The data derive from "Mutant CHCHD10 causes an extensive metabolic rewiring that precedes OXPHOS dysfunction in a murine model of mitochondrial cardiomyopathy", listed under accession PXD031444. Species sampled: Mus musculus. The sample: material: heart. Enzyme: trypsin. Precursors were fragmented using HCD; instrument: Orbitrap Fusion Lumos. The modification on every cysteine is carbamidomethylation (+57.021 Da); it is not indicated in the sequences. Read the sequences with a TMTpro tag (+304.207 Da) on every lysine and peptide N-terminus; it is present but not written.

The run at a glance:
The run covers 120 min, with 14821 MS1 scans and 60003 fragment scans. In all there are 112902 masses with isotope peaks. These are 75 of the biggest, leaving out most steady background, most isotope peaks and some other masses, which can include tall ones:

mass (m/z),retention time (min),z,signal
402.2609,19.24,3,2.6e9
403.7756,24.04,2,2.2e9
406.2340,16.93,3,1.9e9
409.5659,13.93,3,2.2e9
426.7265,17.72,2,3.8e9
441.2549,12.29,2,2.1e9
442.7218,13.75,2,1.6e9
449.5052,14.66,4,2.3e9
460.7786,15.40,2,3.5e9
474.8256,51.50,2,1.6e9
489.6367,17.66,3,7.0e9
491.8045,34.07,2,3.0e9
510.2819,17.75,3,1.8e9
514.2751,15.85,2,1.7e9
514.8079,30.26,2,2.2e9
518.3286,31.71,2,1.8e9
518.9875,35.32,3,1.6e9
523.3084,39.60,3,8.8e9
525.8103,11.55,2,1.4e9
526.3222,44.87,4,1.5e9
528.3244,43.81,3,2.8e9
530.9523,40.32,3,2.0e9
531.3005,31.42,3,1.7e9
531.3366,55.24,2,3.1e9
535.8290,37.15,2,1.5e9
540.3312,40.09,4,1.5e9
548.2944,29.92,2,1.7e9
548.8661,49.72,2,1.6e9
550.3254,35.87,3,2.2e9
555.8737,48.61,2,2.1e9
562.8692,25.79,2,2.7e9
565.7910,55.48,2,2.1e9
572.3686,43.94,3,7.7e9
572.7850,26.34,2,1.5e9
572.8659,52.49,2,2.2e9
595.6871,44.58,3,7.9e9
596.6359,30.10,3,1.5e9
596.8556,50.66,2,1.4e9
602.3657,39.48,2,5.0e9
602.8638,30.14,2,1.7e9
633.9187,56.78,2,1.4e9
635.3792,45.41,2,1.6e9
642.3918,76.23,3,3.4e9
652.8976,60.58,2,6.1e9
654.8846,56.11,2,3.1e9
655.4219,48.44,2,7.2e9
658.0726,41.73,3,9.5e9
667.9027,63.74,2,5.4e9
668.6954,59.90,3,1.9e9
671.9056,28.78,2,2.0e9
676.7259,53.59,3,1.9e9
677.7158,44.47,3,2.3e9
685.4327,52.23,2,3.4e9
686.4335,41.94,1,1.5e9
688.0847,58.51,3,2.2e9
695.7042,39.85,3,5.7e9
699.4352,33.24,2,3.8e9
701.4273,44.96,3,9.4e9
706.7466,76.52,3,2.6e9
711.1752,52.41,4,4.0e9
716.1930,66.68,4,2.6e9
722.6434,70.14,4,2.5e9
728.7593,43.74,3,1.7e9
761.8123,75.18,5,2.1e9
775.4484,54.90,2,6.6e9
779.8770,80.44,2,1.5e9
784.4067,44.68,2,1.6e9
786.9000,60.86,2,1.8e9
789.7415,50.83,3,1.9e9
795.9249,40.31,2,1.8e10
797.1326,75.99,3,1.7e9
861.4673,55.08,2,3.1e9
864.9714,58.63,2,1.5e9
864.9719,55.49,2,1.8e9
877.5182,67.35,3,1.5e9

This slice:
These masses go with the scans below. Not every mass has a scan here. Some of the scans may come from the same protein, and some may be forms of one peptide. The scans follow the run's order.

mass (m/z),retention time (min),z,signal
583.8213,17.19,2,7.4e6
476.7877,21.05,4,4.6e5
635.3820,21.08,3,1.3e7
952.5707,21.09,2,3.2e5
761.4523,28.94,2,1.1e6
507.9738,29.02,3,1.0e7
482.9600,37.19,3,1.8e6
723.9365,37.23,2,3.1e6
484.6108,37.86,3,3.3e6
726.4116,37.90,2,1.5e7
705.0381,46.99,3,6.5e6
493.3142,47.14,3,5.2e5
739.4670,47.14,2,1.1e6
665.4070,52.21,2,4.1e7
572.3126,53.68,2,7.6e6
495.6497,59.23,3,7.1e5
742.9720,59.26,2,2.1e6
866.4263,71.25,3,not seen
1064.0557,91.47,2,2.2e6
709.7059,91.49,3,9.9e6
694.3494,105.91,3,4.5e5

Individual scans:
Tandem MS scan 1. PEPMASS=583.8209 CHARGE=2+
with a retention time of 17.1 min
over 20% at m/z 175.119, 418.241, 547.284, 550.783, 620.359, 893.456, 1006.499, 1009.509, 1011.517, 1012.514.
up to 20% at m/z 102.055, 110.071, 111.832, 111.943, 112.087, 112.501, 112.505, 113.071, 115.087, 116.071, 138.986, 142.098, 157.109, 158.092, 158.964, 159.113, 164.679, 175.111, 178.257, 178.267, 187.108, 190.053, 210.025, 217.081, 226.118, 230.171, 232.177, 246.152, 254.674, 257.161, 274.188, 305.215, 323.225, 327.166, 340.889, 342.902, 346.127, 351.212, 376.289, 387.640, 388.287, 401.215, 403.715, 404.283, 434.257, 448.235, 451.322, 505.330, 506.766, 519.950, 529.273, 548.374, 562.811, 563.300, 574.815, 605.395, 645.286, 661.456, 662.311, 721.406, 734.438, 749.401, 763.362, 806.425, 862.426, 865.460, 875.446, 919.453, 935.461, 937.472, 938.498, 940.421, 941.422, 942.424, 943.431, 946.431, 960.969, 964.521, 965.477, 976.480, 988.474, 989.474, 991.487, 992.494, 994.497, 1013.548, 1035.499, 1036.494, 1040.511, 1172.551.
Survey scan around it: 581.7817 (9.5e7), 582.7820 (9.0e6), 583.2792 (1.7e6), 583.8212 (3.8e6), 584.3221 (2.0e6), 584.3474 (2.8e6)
Best hit: VTDEGSVR
Estimated confidence: 99%
Source protein: Synaptopodin 2-like protein (Synpo2l, Q8BWB1)
Annotation: y1 (175.119); y2 (274.188); y4 (418.241); y5 (547.284); y6 (662.311); y7 (763.362); b1 (404.283); b2 (505.330); b3 (620.359); b4 (749.401); b5 (806.425); b6 (893.456); y1-18 (157.109); y1-17 (158.092); y2-17 (257.161); y4-17 (401.215); y5-18 (529.273); y6-17 (645.286); b6-18 (875.446); a1 (376.289); a4 (721.406); a6 (865.460); prec-18^2 (574.815); internal TDE (346.127); immonium E (102.055); immonium R-17 (112.087); tag ion (305.215)

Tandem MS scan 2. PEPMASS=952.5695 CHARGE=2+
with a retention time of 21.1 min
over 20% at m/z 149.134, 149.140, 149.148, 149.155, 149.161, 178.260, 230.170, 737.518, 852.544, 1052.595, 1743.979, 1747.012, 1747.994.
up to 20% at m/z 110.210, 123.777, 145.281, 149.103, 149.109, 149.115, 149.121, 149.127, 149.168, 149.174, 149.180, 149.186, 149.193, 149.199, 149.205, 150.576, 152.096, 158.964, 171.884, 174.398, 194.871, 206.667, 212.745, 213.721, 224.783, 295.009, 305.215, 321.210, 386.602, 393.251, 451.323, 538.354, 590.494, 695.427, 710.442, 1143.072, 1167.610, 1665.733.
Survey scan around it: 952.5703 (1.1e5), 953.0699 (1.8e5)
Best hit: KDPSASATSK
Estimated confidence: 98%
Source protein: Matrin-3 (Matr3, Q8K310)
Annotation: y1 (451.323); y2 (538.354); y4 (710.442); y8 (1052.595); y9 (1167.610); b1 (737.518); b2 (852.544); tag ion (305.215)

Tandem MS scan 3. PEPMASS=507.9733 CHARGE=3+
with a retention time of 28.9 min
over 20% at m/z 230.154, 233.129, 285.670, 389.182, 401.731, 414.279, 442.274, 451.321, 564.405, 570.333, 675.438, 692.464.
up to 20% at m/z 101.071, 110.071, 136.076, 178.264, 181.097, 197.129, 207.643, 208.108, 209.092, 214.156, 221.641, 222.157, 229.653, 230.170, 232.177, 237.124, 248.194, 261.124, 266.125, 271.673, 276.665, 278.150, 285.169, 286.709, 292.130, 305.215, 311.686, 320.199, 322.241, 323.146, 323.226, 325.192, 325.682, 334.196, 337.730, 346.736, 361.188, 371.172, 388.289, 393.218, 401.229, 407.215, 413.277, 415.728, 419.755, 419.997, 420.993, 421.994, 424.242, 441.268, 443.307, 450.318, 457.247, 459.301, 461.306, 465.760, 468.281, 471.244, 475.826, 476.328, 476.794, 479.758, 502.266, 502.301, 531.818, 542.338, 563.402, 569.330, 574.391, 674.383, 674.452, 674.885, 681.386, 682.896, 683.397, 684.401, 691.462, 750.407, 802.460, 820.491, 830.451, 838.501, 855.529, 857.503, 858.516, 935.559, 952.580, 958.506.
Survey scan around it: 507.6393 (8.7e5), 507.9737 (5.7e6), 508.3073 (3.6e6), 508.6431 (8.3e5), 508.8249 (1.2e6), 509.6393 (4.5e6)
Best hit: HQPYQLK
Estimated confidence: 99%
Source protein: Synaptopodin 2-like protein (Synpo2l, Q8BWB1)
Annotation: y1 (451.321); y2 (564.405); y3 (692.464); y3^2 (346.736); y4 (855.529); y5 (952.580); y5^2 (476.794); b1 (442.274); b1^2 (221.641); b2 (570.333); b2^2 (285.670); b3^2 (334.196); b4 (830.451); b4^2 (415.728); b5 (958.506); b5^2 (479.758); y3-18 (674.452); y3-17 (675.438); y4-17 (838.501); y4-17^2 (419.755); y5-17 (935.559); y5-17^2 (468.281); b2-18^2 (276.665); b3-18^2 (325.192); b3-17^2 (325.682); b4-17^2 (407.215); b5-17^2 (471.244); a1 (414.279); a2 (542.338); a4 (802.460); prec-17^3 (502.301); internal PY-28 (233.129); internal PY (261.124); internal YQ (292.130); internal QPY (389.182); internal PYQL (502.266); immonium Q (101.071); immonium H (110.071); immonium Y (136.076); tag ion (305.215)

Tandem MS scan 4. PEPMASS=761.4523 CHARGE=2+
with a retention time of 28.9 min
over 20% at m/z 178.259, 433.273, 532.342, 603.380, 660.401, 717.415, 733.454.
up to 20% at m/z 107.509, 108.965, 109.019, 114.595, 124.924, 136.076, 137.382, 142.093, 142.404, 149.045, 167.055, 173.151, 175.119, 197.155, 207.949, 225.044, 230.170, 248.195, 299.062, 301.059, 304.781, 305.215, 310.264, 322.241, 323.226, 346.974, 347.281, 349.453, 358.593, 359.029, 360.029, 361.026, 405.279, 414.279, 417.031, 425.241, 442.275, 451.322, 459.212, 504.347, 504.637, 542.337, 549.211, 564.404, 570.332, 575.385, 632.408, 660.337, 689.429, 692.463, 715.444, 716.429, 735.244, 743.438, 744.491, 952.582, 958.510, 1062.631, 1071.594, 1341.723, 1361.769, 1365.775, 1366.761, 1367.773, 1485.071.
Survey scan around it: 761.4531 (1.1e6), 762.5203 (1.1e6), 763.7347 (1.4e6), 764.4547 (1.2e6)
The same neutral mass as scan 3, at another charge and at about the same time. Recurring here: scan 3's b1, b2, b5, y1, y2, y3 and y5.
Best hit: HQPYQLK
Estimated confidence: 90%
Source protein: Synaptopodin 2-like protein (Synpo2l, Q8BWB1)
Annotation: y1 (451.322); y2 (564.404); y3 (692.463); y5 (952.582); b1 (442.275); b2 (570.332); b5 (958.510); b6 (1071.594); a1 (414.279); a2 (542.337); immonium Y (136.076); tag ion (305.215)

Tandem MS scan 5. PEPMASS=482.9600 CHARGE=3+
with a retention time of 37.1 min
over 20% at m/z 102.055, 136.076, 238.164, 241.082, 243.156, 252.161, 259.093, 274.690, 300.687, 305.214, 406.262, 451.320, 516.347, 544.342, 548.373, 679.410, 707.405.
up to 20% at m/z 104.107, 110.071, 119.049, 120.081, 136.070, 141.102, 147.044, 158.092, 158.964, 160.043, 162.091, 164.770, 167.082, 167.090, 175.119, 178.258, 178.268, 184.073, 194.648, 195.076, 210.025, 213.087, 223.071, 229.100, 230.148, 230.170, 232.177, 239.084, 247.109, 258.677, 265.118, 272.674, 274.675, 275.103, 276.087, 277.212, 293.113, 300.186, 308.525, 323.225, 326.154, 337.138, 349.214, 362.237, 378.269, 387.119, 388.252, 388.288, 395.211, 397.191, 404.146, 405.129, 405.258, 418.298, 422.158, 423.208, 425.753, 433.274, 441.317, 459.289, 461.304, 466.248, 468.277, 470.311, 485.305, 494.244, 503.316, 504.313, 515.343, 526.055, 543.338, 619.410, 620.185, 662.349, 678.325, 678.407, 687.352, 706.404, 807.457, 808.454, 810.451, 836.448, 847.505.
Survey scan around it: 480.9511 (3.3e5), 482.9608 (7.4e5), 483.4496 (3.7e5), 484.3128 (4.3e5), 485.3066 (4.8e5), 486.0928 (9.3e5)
Best hit: TPPPMAPK
Estimated confidence: 99%
Source protein: Synaptopodin 2-like protein (Synpo2l, Q8BWB1)
Annotation: y1 (451.320); y2 (548.373); y2^2 (274.690); y3 (619.410); y5 (847.505); b1 (406.262); b2 (503.316); b2-18 (485.305); b4-18 (679.410); b5-18 (810.451); a1 (378.269); internal PPM (326.154); internal PPMA (397.191); internal PPPM (423.208); internal PPPMA (494.244); tag ion (305.214)

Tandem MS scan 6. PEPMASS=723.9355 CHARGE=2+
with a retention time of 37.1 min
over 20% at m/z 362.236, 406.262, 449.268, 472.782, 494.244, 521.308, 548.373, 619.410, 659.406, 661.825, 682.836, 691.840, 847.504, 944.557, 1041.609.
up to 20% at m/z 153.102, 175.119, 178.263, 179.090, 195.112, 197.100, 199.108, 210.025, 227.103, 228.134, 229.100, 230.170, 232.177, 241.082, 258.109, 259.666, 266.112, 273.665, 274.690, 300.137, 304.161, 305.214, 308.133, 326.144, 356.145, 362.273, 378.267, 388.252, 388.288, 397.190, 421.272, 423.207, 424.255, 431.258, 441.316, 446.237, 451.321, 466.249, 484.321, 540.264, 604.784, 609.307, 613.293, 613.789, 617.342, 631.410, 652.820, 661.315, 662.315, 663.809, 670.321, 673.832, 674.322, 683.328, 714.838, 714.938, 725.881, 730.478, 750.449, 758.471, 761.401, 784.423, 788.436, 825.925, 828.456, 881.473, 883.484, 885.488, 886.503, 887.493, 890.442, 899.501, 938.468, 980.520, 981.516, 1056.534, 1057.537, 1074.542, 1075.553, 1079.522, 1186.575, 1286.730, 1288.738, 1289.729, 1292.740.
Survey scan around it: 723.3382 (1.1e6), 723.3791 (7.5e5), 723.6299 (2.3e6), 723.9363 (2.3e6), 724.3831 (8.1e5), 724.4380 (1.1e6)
Same neutral mass as scan 5, in a different charge state and at about the same time. Recurring here: that scan's b1, y1, y2, y3 and y5.
Best hit: TPPPMAPK
Estimated confidence: 99%
Source protein: Synaptopodin 2-like protein (Synpo2l, Q8BWB1)
Annotation: y1 (451.321); y2 (548.373); y3 (619.410); y4 (750.449); y5 (847.504); y5^2 (424.255); y6 (944.557); y6^2 (472.782); y7 (1041.609); y7^2 (521.308); b1 (406.262); b5 (828.456); b6 (899.501); a1 (378.267); internal PP (195.112); internal PM (229.100); internal PMA (300.137); internal PPMA (397.190); internal PPPM (423.207); internal PPPMA (494.244); tag ion (305.214)

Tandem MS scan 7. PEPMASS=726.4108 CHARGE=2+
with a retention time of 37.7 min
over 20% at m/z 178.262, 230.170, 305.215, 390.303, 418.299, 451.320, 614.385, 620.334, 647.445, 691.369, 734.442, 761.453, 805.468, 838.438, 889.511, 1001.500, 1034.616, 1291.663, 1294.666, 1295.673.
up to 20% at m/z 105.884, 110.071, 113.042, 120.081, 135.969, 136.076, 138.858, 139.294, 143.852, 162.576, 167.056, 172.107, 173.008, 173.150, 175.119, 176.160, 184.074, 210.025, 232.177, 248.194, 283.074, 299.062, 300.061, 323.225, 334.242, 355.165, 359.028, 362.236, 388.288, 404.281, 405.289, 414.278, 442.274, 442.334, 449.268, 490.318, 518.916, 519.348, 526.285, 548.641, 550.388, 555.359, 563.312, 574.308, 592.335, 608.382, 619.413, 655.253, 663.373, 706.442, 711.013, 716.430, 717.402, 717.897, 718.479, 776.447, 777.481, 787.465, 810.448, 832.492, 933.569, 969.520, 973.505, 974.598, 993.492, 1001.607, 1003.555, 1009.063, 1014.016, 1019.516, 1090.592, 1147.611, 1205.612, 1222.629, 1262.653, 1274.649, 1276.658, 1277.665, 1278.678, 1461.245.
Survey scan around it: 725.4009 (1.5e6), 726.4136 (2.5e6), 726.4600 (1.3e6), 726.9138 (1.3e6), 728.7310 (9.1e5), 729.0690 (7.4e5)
Best hit: GSNGAFYK
Estimated confidence: 99%
Source protein: RNA-binding protein FXR1 (Fxr1, Q61584) (or a close relative)
Annotation: y1 (451.320); y2 (614.385); y3 (761.453); y4 (832.492); y5 (889.511); y6 (1003.555); y7 (1090.592); b1 (362.236); b2 (449.268); b3 (563.312); b4 (620.334); b5 (691.369); b6 (838.438); b7 (1001.500); a1 (334.242); a4 (592.335); a5 (663.373); a6 (810.448); a7 (973.505); prec-18^2 (717.402); prec-17^2 (717.897); immonium F (120.081); immonium Y (136.076); tag ion (305.215)

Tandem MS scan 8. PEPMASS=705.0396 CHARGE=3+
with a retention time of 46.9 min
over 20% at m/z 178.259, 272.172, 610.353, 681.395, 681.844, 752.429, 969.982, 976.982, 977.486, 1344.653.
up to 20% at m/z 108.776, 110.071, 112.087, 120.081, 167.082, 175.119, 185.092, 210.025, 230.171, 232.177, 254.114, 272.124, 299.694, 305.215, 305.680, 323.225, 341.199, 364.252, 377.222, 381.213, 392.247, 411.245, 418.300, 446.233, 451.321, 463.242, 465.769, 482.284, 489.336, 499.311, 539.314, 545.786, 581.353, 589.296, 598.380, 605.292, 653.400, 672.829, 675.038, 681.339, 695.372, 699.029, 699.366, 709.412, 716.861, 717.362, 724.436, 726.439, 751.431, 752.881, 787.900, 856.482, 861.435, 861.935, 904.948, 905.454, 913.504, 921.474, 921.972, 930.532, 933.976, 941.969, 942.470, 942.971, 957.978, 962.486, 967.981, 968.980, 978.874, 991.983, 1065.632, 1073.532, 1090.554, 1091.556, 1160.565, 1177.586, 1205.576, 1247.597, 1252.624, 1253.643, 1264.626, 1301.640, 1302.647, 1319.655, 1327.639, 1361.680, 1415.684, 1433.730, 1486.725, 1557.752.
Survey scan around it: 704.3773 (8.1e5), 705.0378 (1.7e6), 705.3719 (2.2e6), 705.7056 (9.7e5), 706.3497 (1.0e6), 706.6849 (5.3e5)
Best hit: SFAAAPSSCGFQVARPR
Estimated confidence: 99%
Source protein: Synaptopodin 2-like protein (Synpo2l, Q8BWB1)
Annotation: y1 (175.119); y2 (272.172); y4 (499.311); y5 (598.380); y5^2 (299.694); y6 (726.439); y8 (930.532); y8^2 (465.769); y9 (1090.554); y9^2 (545.786); y10 (1177.586); y10^2 (589.296); y11 (1264.626); y12 (1361.680); y12^2 (681.339); y13^2 (716.861); y15^2 (787.900); y16^2 (861.435); b1 (392.247); b2 (539.314); b3 (610.353); b4 (681.395); b5 (752.429); b15^2 (921.474); y3-17 (411.245); y4-17 (482.284); y5-17 (581.353); y6-17 (709.412); y7-17 (856.482); y8-17 (913.504); y9-17 (1073.532); y10-17 (1160.565); y11-17 (1247.597); y12-17 (1344.653); y12-17^2 (672.829); y13-17 (1415.684); y14-17 (1486.725); y15-17 (1557.752); a1 (364.252); a4 (653.400); a5 (724.436); prec-18^3 (699.029); prec-17^3 (699.366); internal PS-18 (167.082); internal PS (185.092); internal PSS-18 (254.114); internal PSS (272.124); immonium R-17 (112.087); immonium F (120.081); tag ion (305.215); y13^2 13C (717.362); y16^2 13C (861.935); b15^2 13C (921.972)

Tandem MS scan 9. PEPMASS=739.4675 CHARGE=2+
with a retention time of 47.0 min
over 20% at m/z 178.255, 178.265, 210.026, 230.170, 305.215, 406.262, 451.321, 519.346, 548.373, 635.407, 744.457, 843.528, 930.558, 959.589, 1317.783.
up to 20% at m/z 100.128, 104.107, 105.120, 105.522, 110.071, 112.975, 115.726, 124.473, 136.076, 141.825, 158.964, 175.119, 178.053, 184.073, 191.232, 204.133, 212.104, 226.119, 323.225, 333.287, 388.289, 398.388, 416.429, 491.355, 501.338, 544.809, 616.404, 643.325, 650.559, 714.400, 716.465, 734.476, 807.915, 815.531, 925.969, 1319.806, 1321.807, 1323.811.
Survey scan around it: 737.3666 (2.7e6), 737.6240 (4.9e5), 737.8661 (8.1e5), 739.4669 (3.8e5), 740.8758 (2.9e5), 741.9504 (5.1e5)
Best hit: TLPQVSPK
Estimated confidence: 99%
Source protein: Synaptopodin 2-like protein (Synpo2l, Q8BWB1)
Annotation: y1 (451.321); y2 (548.373); y3 (635.407); y4 (734.476); y6 (959.589); b1 (406.262); b2 (519.346); b3 (616.404); b4 (744.457); b5 (843.528); b6 (930.558); y4-18 (716.465); b2-18 (501.338); a2 (491.355); a5 (815.531); internal PQ (226.119); tag ion (305.215)

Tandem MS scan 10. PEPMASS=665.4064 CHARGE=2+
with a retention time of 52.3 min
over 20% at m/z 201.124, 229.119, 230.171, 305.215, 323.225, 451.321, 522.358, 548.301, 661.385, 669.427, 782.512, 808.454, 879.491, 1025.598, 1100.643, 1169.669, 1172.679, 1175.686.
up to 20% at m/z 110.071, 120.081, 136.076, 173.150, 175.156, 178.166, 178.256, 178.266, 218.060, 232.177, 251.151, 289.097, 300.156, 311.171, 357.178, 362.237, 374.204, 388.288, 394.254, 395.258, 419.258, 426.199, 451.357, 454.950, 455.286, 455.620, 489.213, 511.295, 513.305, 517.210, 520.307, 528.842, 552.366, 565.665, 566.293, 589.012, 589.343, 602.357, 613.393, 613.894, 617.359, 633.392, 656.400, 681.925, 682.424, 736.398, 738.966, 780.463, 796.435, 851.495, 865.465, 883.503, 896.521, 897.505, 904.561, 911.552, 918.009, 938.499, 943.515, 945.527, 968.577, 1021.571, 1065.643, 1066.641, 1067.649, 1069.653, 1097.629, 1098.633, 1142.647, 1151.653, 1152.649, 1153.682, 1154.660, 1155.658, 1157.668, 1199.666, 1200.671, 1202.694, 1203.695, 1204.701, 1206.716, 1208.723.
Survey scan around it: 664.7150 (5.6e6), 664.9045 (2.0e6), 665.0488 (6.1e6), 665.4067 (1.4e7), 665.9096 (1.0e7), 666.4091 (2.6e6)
Best hit: GGELFAK
Estimated confidence: 99%
Source protein: Synaptopodin 2-like protein (Synpo2l, Q8BWB1)
Annotation: y1 (451.321); y2 (522.358); y3 (669.427); y4 (782.512); y5 (911.552); y6 (968.577); b1 (362.237); b2 (419.258); b3 (548.301); b4 (661.385); b5 (808.454); b6 (879.491); a3 (520.307); a4 (633.392); a5 (780.463); a6 (851.495); prec-18^2 (656.400); internal GEL (300.156); immonium F (120.081); tag ion (305.215)

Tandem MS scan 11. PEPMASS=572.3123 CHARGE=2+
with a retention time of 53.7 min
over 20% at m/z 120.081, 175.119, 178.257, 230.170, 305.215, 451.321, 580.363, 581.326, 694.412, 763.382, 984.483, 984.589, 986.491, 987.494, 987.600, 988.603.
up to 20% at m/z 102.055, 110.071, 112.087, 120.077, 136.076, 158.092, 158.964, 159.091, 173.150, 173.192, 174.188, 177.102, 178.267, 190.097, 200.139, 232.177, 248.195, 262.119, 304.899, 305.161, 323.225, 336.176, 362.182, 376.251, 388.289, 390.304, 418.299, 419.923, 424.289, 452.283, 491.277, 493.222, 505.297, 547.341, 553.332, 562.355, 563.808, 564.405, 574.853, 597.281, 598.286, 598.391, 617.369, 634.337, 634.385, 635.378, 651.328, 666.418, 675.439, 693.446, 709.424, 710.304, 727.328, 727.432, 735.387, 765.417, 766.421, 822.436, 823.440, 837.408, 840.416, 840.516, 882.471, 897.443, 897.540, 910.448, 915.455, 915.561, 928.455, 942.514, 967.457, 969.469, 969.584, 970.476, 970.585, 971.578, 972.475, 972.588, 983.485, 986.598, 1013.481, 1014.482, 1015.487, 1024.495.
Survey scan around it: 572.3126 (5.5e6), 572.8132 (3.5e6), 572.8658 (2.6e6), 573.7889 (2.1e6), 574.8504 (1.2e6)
Best hit: LESMGFR
Estimated confidence: 90%
Source protein: Trafficking protein particle complex subunit 6B (Trappc6b, Q9D289)
Annotation: y1 (175.119); y5 (597.281); b1 (418.299); b2 (547.341); b4 (765.417); b5 (822.436); y1-17 (158.092); y2-17 (305.161); y3-17 (362.182); y4-17 (493.222); a1 (390.304); immonium E (102.055); immonium R-17 (112.087); immonium F (120.081); tag ion (305.215)

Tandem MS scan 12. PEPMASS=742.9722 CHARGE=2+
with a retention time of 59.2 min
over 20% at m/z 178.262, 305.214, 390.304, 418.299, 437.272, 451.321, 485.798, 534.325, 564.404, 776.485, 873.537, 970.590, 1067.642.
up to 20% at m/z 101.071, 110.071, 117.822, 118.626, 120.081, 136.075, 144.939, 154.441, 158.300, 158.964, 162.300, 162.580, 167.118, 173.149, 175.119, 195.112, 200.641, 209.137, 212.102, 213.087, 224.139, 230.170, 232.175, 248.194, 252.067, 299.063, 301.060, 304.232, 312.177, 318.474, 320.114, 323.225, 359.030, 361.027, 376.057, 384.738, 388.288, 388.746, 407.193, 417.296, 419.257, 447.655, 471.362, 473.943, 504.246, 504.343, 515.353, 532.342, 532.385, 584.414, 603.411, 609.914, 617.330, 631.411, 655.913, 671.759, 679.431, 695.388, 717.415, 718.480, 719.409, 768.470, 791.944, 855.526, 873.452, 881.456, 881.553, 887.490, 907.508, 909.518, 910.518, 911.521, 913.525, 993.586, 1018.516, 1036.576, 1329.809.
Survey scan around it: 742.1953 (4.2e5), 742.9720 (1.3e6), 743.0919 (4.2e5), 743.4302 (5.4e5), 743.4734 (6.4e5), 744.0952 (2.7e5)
Best hit: LPPPPDIK
Estimated confidence: 99%
Source protein: RNA-binding protein FXR1 (Fxr1, Q61584)
Annotation: y1 (451.321); y2 (564.404); y3 (679.431); y4 (776.485); y4^2 (388.746); y5 (873.537); y5^2 (437.272); y6 (970.590); y6^2 (485.798); y7 (1067.642); y7^2 (534.325); b1 (418.299); b2 (515.353); y5-18 (855.526); a1 (390.304); a3 (584.414); internal PP-28 (167.118); internal PP (195.112); internal PD (213.087); internal PPPD (407.193); internal PPPPD (504.246); internal PPPPDI (617.330); tag ion (305.214)

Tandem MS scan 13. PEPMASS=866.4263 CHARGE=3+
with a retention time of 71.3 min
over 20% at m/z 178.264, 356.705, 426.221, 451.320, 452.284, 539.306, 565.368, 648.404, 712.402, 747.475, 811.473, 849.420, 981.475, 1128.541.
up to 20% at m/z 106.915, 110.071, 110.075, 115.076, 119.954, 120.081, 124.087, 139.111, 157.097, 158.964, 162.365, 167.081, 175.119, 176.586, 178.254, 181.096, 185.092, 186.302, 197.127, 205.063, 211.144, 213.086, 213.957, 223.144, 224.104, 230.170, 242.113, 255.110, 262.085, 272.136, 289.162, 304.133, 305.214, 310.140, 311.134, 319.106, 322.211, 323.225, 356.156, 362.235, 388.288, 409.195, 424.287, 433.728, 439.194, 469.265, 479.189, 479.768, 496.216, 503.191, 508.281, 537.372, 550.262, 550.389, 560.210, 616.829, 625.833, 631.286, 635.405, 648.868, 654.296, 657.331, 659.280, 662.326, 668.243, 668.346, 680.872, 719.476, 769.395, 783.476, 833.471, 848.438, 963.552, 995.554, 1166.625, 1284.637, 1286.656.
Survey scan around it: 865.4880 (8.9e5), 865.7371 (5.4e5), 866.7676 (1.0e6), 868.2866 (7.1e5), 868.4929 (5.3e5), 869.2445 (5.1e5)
Best hit: FIM[+15.9949]VPSGNM[+15.9949]GVFDPTEIHNR
Estimated confidence: 90%
Source protein: Protein cornichon homolog 4 (Cnih4, Q9CX13)
Annotation: y1 (175.119); y2 (289.162); y3 (426.221); y4 (539.306); y5 (668.346); y6 (769.395); y7^2 (433.728); y8 (981.475); y9 (1128.541); y11 (1284.637); b1 (452.284); b2 (565.368); b3 (712.402); b4 (811.473); b6 (995.554); b8 (1166.625); y2-17 (272.136); y3-17 (409.195); y7-18 (848.438); y7-17 (849.420); b3-64 (648.404); b4-64 (747.475); a1 (424.287); a2 (537.372); a4 (783.476); internal GV (157.097); internal PS-18 (167.081); internal PS (185.092); internal VP (197.127); internal M[+15.9949]G (205.063); internal DP (213.086); internal PSG-18 (224.104); internal PSG (242.113); internal NM[+15.9949] (262.085); internal M[+15.9949]GV (304.133); internal GNM[+15.9949] (319.106); internal PSGN (356.156); internal PSGNM[+15.9949] (503.191); internal PSGNM[+15.9949]G (560.210); immonium H (110.071); immonium F (120.081); tag ion (305.214)

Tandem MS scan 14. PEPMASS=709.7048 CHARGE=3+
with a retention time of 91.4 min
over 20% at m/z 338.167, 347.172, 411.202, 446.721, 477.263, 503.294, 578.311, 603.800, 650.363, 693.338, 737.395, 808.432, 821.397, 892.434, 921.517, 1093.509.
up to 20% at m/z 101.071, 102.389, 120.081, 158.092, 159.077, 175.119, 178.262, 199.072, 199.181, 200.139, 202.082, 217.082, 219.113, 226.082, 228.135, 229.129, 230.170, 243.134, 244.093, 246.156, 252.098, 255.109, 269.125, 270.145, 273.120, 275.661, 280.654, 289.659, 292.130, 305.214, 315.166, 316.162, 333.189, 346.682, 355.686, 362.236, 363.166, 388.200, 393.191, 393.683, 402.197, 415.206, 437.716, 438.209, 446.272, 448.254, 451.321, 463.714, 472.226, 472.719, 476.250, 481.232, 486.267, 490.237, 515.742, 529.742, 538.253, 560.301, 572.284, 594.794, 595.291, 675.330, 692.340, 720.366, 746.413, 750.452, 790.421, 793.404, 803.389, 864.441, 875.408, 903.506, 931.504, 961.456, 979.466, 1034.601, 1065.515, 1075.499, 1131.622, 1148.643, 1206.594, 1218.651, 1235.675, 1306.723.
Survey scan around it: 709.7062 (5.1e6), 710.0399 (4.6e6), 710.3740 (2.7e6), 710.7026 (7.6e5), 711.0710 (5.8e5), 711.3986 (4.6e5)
Best hit: GDTDQASNILASFGLSAR
Estimated confidence: 99%
Source protein: Matrin-3 (Matr3, Q8K310)
Annotation: y1 (175.119); y2 (246.156); y3 (333.189); y4 (446.272); y5 (503.294); y6 (650.363); y7 (737.395); y8 (808.432); y9 (921.517); y10 (1034.601); y11 (1148.643); y12 (1235.675); y13 (1306.723); b1 (362.236); b2 (477.263); b3 (578.311); b4 (693.338); b5 (821.397); b6 (892.434); b7 (979.466); b8 (1093.509); b9 (1206.594); y1-17 (158.092); y2-17 (229.129); y3-17 (316.162); y5-17 (486.267); y7-17 (720.366); y8-18 (790.421); y9-18 (903.506); y11-17 (1131.622); y12-17 (1218.651); b3-18 (560.301); b4-18 (675.330); b5-18 (803.389); b6-17 (875.408); b7-18 (961.456); b8-18 (1075.499); a5 (793.404); a6 (864.441); a8 (1065.515); internal AS (159.077); internal DT-18 (199.072); internal NI-28 (200.139); internal SN (202.082); internal DT (217.082); internal NI (228.135); internal DQ (244.093); internal ASN-18 (255.109); internal ASN (273.120); internal SFG (292.130); internal SNI (315.166); internal ASFG (363.166); immonium Q (101.071); immonium F (120.081); tag ion (305.214)

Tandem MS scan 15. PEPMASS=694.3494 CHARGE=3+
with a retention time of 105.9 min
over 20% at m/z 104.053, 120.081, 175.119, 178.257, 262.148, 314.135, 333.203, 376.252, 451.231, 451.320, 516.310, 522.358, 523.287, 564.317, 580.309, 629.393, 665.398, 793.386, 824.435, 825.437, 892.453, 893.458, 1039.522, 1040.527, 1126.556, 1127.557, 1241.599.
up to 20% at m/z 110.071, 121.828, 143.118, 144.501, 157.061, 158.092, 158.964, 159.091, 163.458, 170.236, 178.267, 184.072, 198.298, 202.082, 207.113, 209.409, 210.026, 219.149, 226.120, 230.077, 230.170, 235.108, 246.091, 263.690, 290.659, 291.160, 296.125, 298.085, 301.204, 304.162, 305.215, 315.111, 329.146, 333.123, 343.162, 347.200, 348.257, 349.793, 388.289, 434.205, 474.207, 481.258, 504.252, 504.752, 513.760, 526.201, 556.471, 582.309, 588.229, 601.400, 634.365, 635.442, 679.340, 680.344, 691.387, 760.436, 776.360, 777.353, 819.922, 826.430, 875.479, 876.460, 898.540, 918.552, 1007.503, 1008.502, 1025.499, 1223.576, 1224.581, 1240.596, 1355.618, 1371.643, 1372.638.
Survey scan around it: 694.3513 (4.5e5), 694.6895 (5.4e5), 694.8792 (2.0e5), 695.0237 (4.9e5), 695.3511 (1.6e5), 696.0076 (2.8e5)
Best hit: AM[+15.9949]SIMNSFVTDIFER
Estimated confidence: 98%
Source protein: Histone H2B type 1-A (H2bc1, P70696)
Annotation: y1 (175.119); y2 (304.162); y3 (451.231); y3^2 (226.120); y4 (564.317); y5 (679.340); y8^2 (513.760); b1 (376.252); b2 (523.287); y1-17 (158.092); y3-17 (434.205); a1 (348.257); immonium M (104.053); immonium F (120.081); tag ion (305.215)

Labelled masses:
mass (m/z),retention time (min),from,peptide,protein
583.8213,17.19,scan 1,VTDEGSVR,Synpo2l
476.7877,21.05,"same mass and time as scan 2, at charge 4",KDPSASATSK,Matr3
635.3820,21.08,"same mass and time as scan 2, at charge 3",KDPSASATSK,Matr3
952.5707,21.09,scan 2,KDPSASATSK,Matr3
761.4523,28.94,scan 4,HQPYQLK,Synpo2l
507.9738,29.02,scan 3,HQPYQLK,Synpo2l
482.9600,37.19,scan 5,TPPPMAPK,Synpo2l
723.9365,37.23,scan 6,TPPPMAPK,Synpo2l
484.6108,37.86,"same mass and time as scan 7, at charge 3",GSNGAFYK,Fxr1 (or a close relative)
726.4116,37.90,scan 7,GSNGAFYK,Fxr1 (or a close relative)
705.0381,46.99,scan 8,SFAAAPSSCGFQVARPR,Synpo2l
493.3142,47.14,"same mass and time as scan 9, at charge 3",TLPQVSPK,Synpo2l
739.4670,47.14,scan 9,TLPQVSPK,Synpo2l
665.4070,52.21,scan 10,GGELFAK,Synpo2l
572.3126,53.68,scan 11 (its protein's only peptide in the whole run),LESMGFR,Trappc6b (rests on one peptide)
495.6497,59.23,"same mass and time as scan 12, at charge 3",LPPPPDIK,Fxr1
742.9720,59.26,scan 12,LPPPPDIK,Fxr1
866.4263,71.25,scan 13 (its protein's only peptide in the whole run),FIM[+15.9949]VPSGNM[+15.9949]GVFDPTEIHNR,Cnih4 (rests on one peptide)
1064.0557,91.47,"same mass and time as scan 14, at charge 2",GDTDQASNILASFGLSAR,Matr3
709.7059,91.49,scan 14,GDTDQASNILASFGLSAR,Matr3
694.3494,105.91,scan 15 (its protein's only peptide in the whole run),AM[+15.9949]SIMNSFVTDIFER,H2bc1 (rests on one peptide)

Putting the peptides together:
- Scans 1, 3, 4, 5, 6, 8, 9 and 10: 6 peptides of Synaptopodin 2-like protein (Synpo2l, Q8BWB1). These scans cover residues 84-91, 694-709, 755-761, 852-858 and 939-955 of its 975 residues.
- Scans 2 and 14: 2 peptides of Matrin-3 (Matr3, Q8K310). These scans cover residues 103-120 and 701-710 of its 846 residues.
- Scans 7 and 12: 2 peptides of RNA-binding protein FXR1 (Fxr1, Q61584). These scans cover residues 10-17 and 49-56 of its 677 residues. 1 of the peptides could also come from a close relative.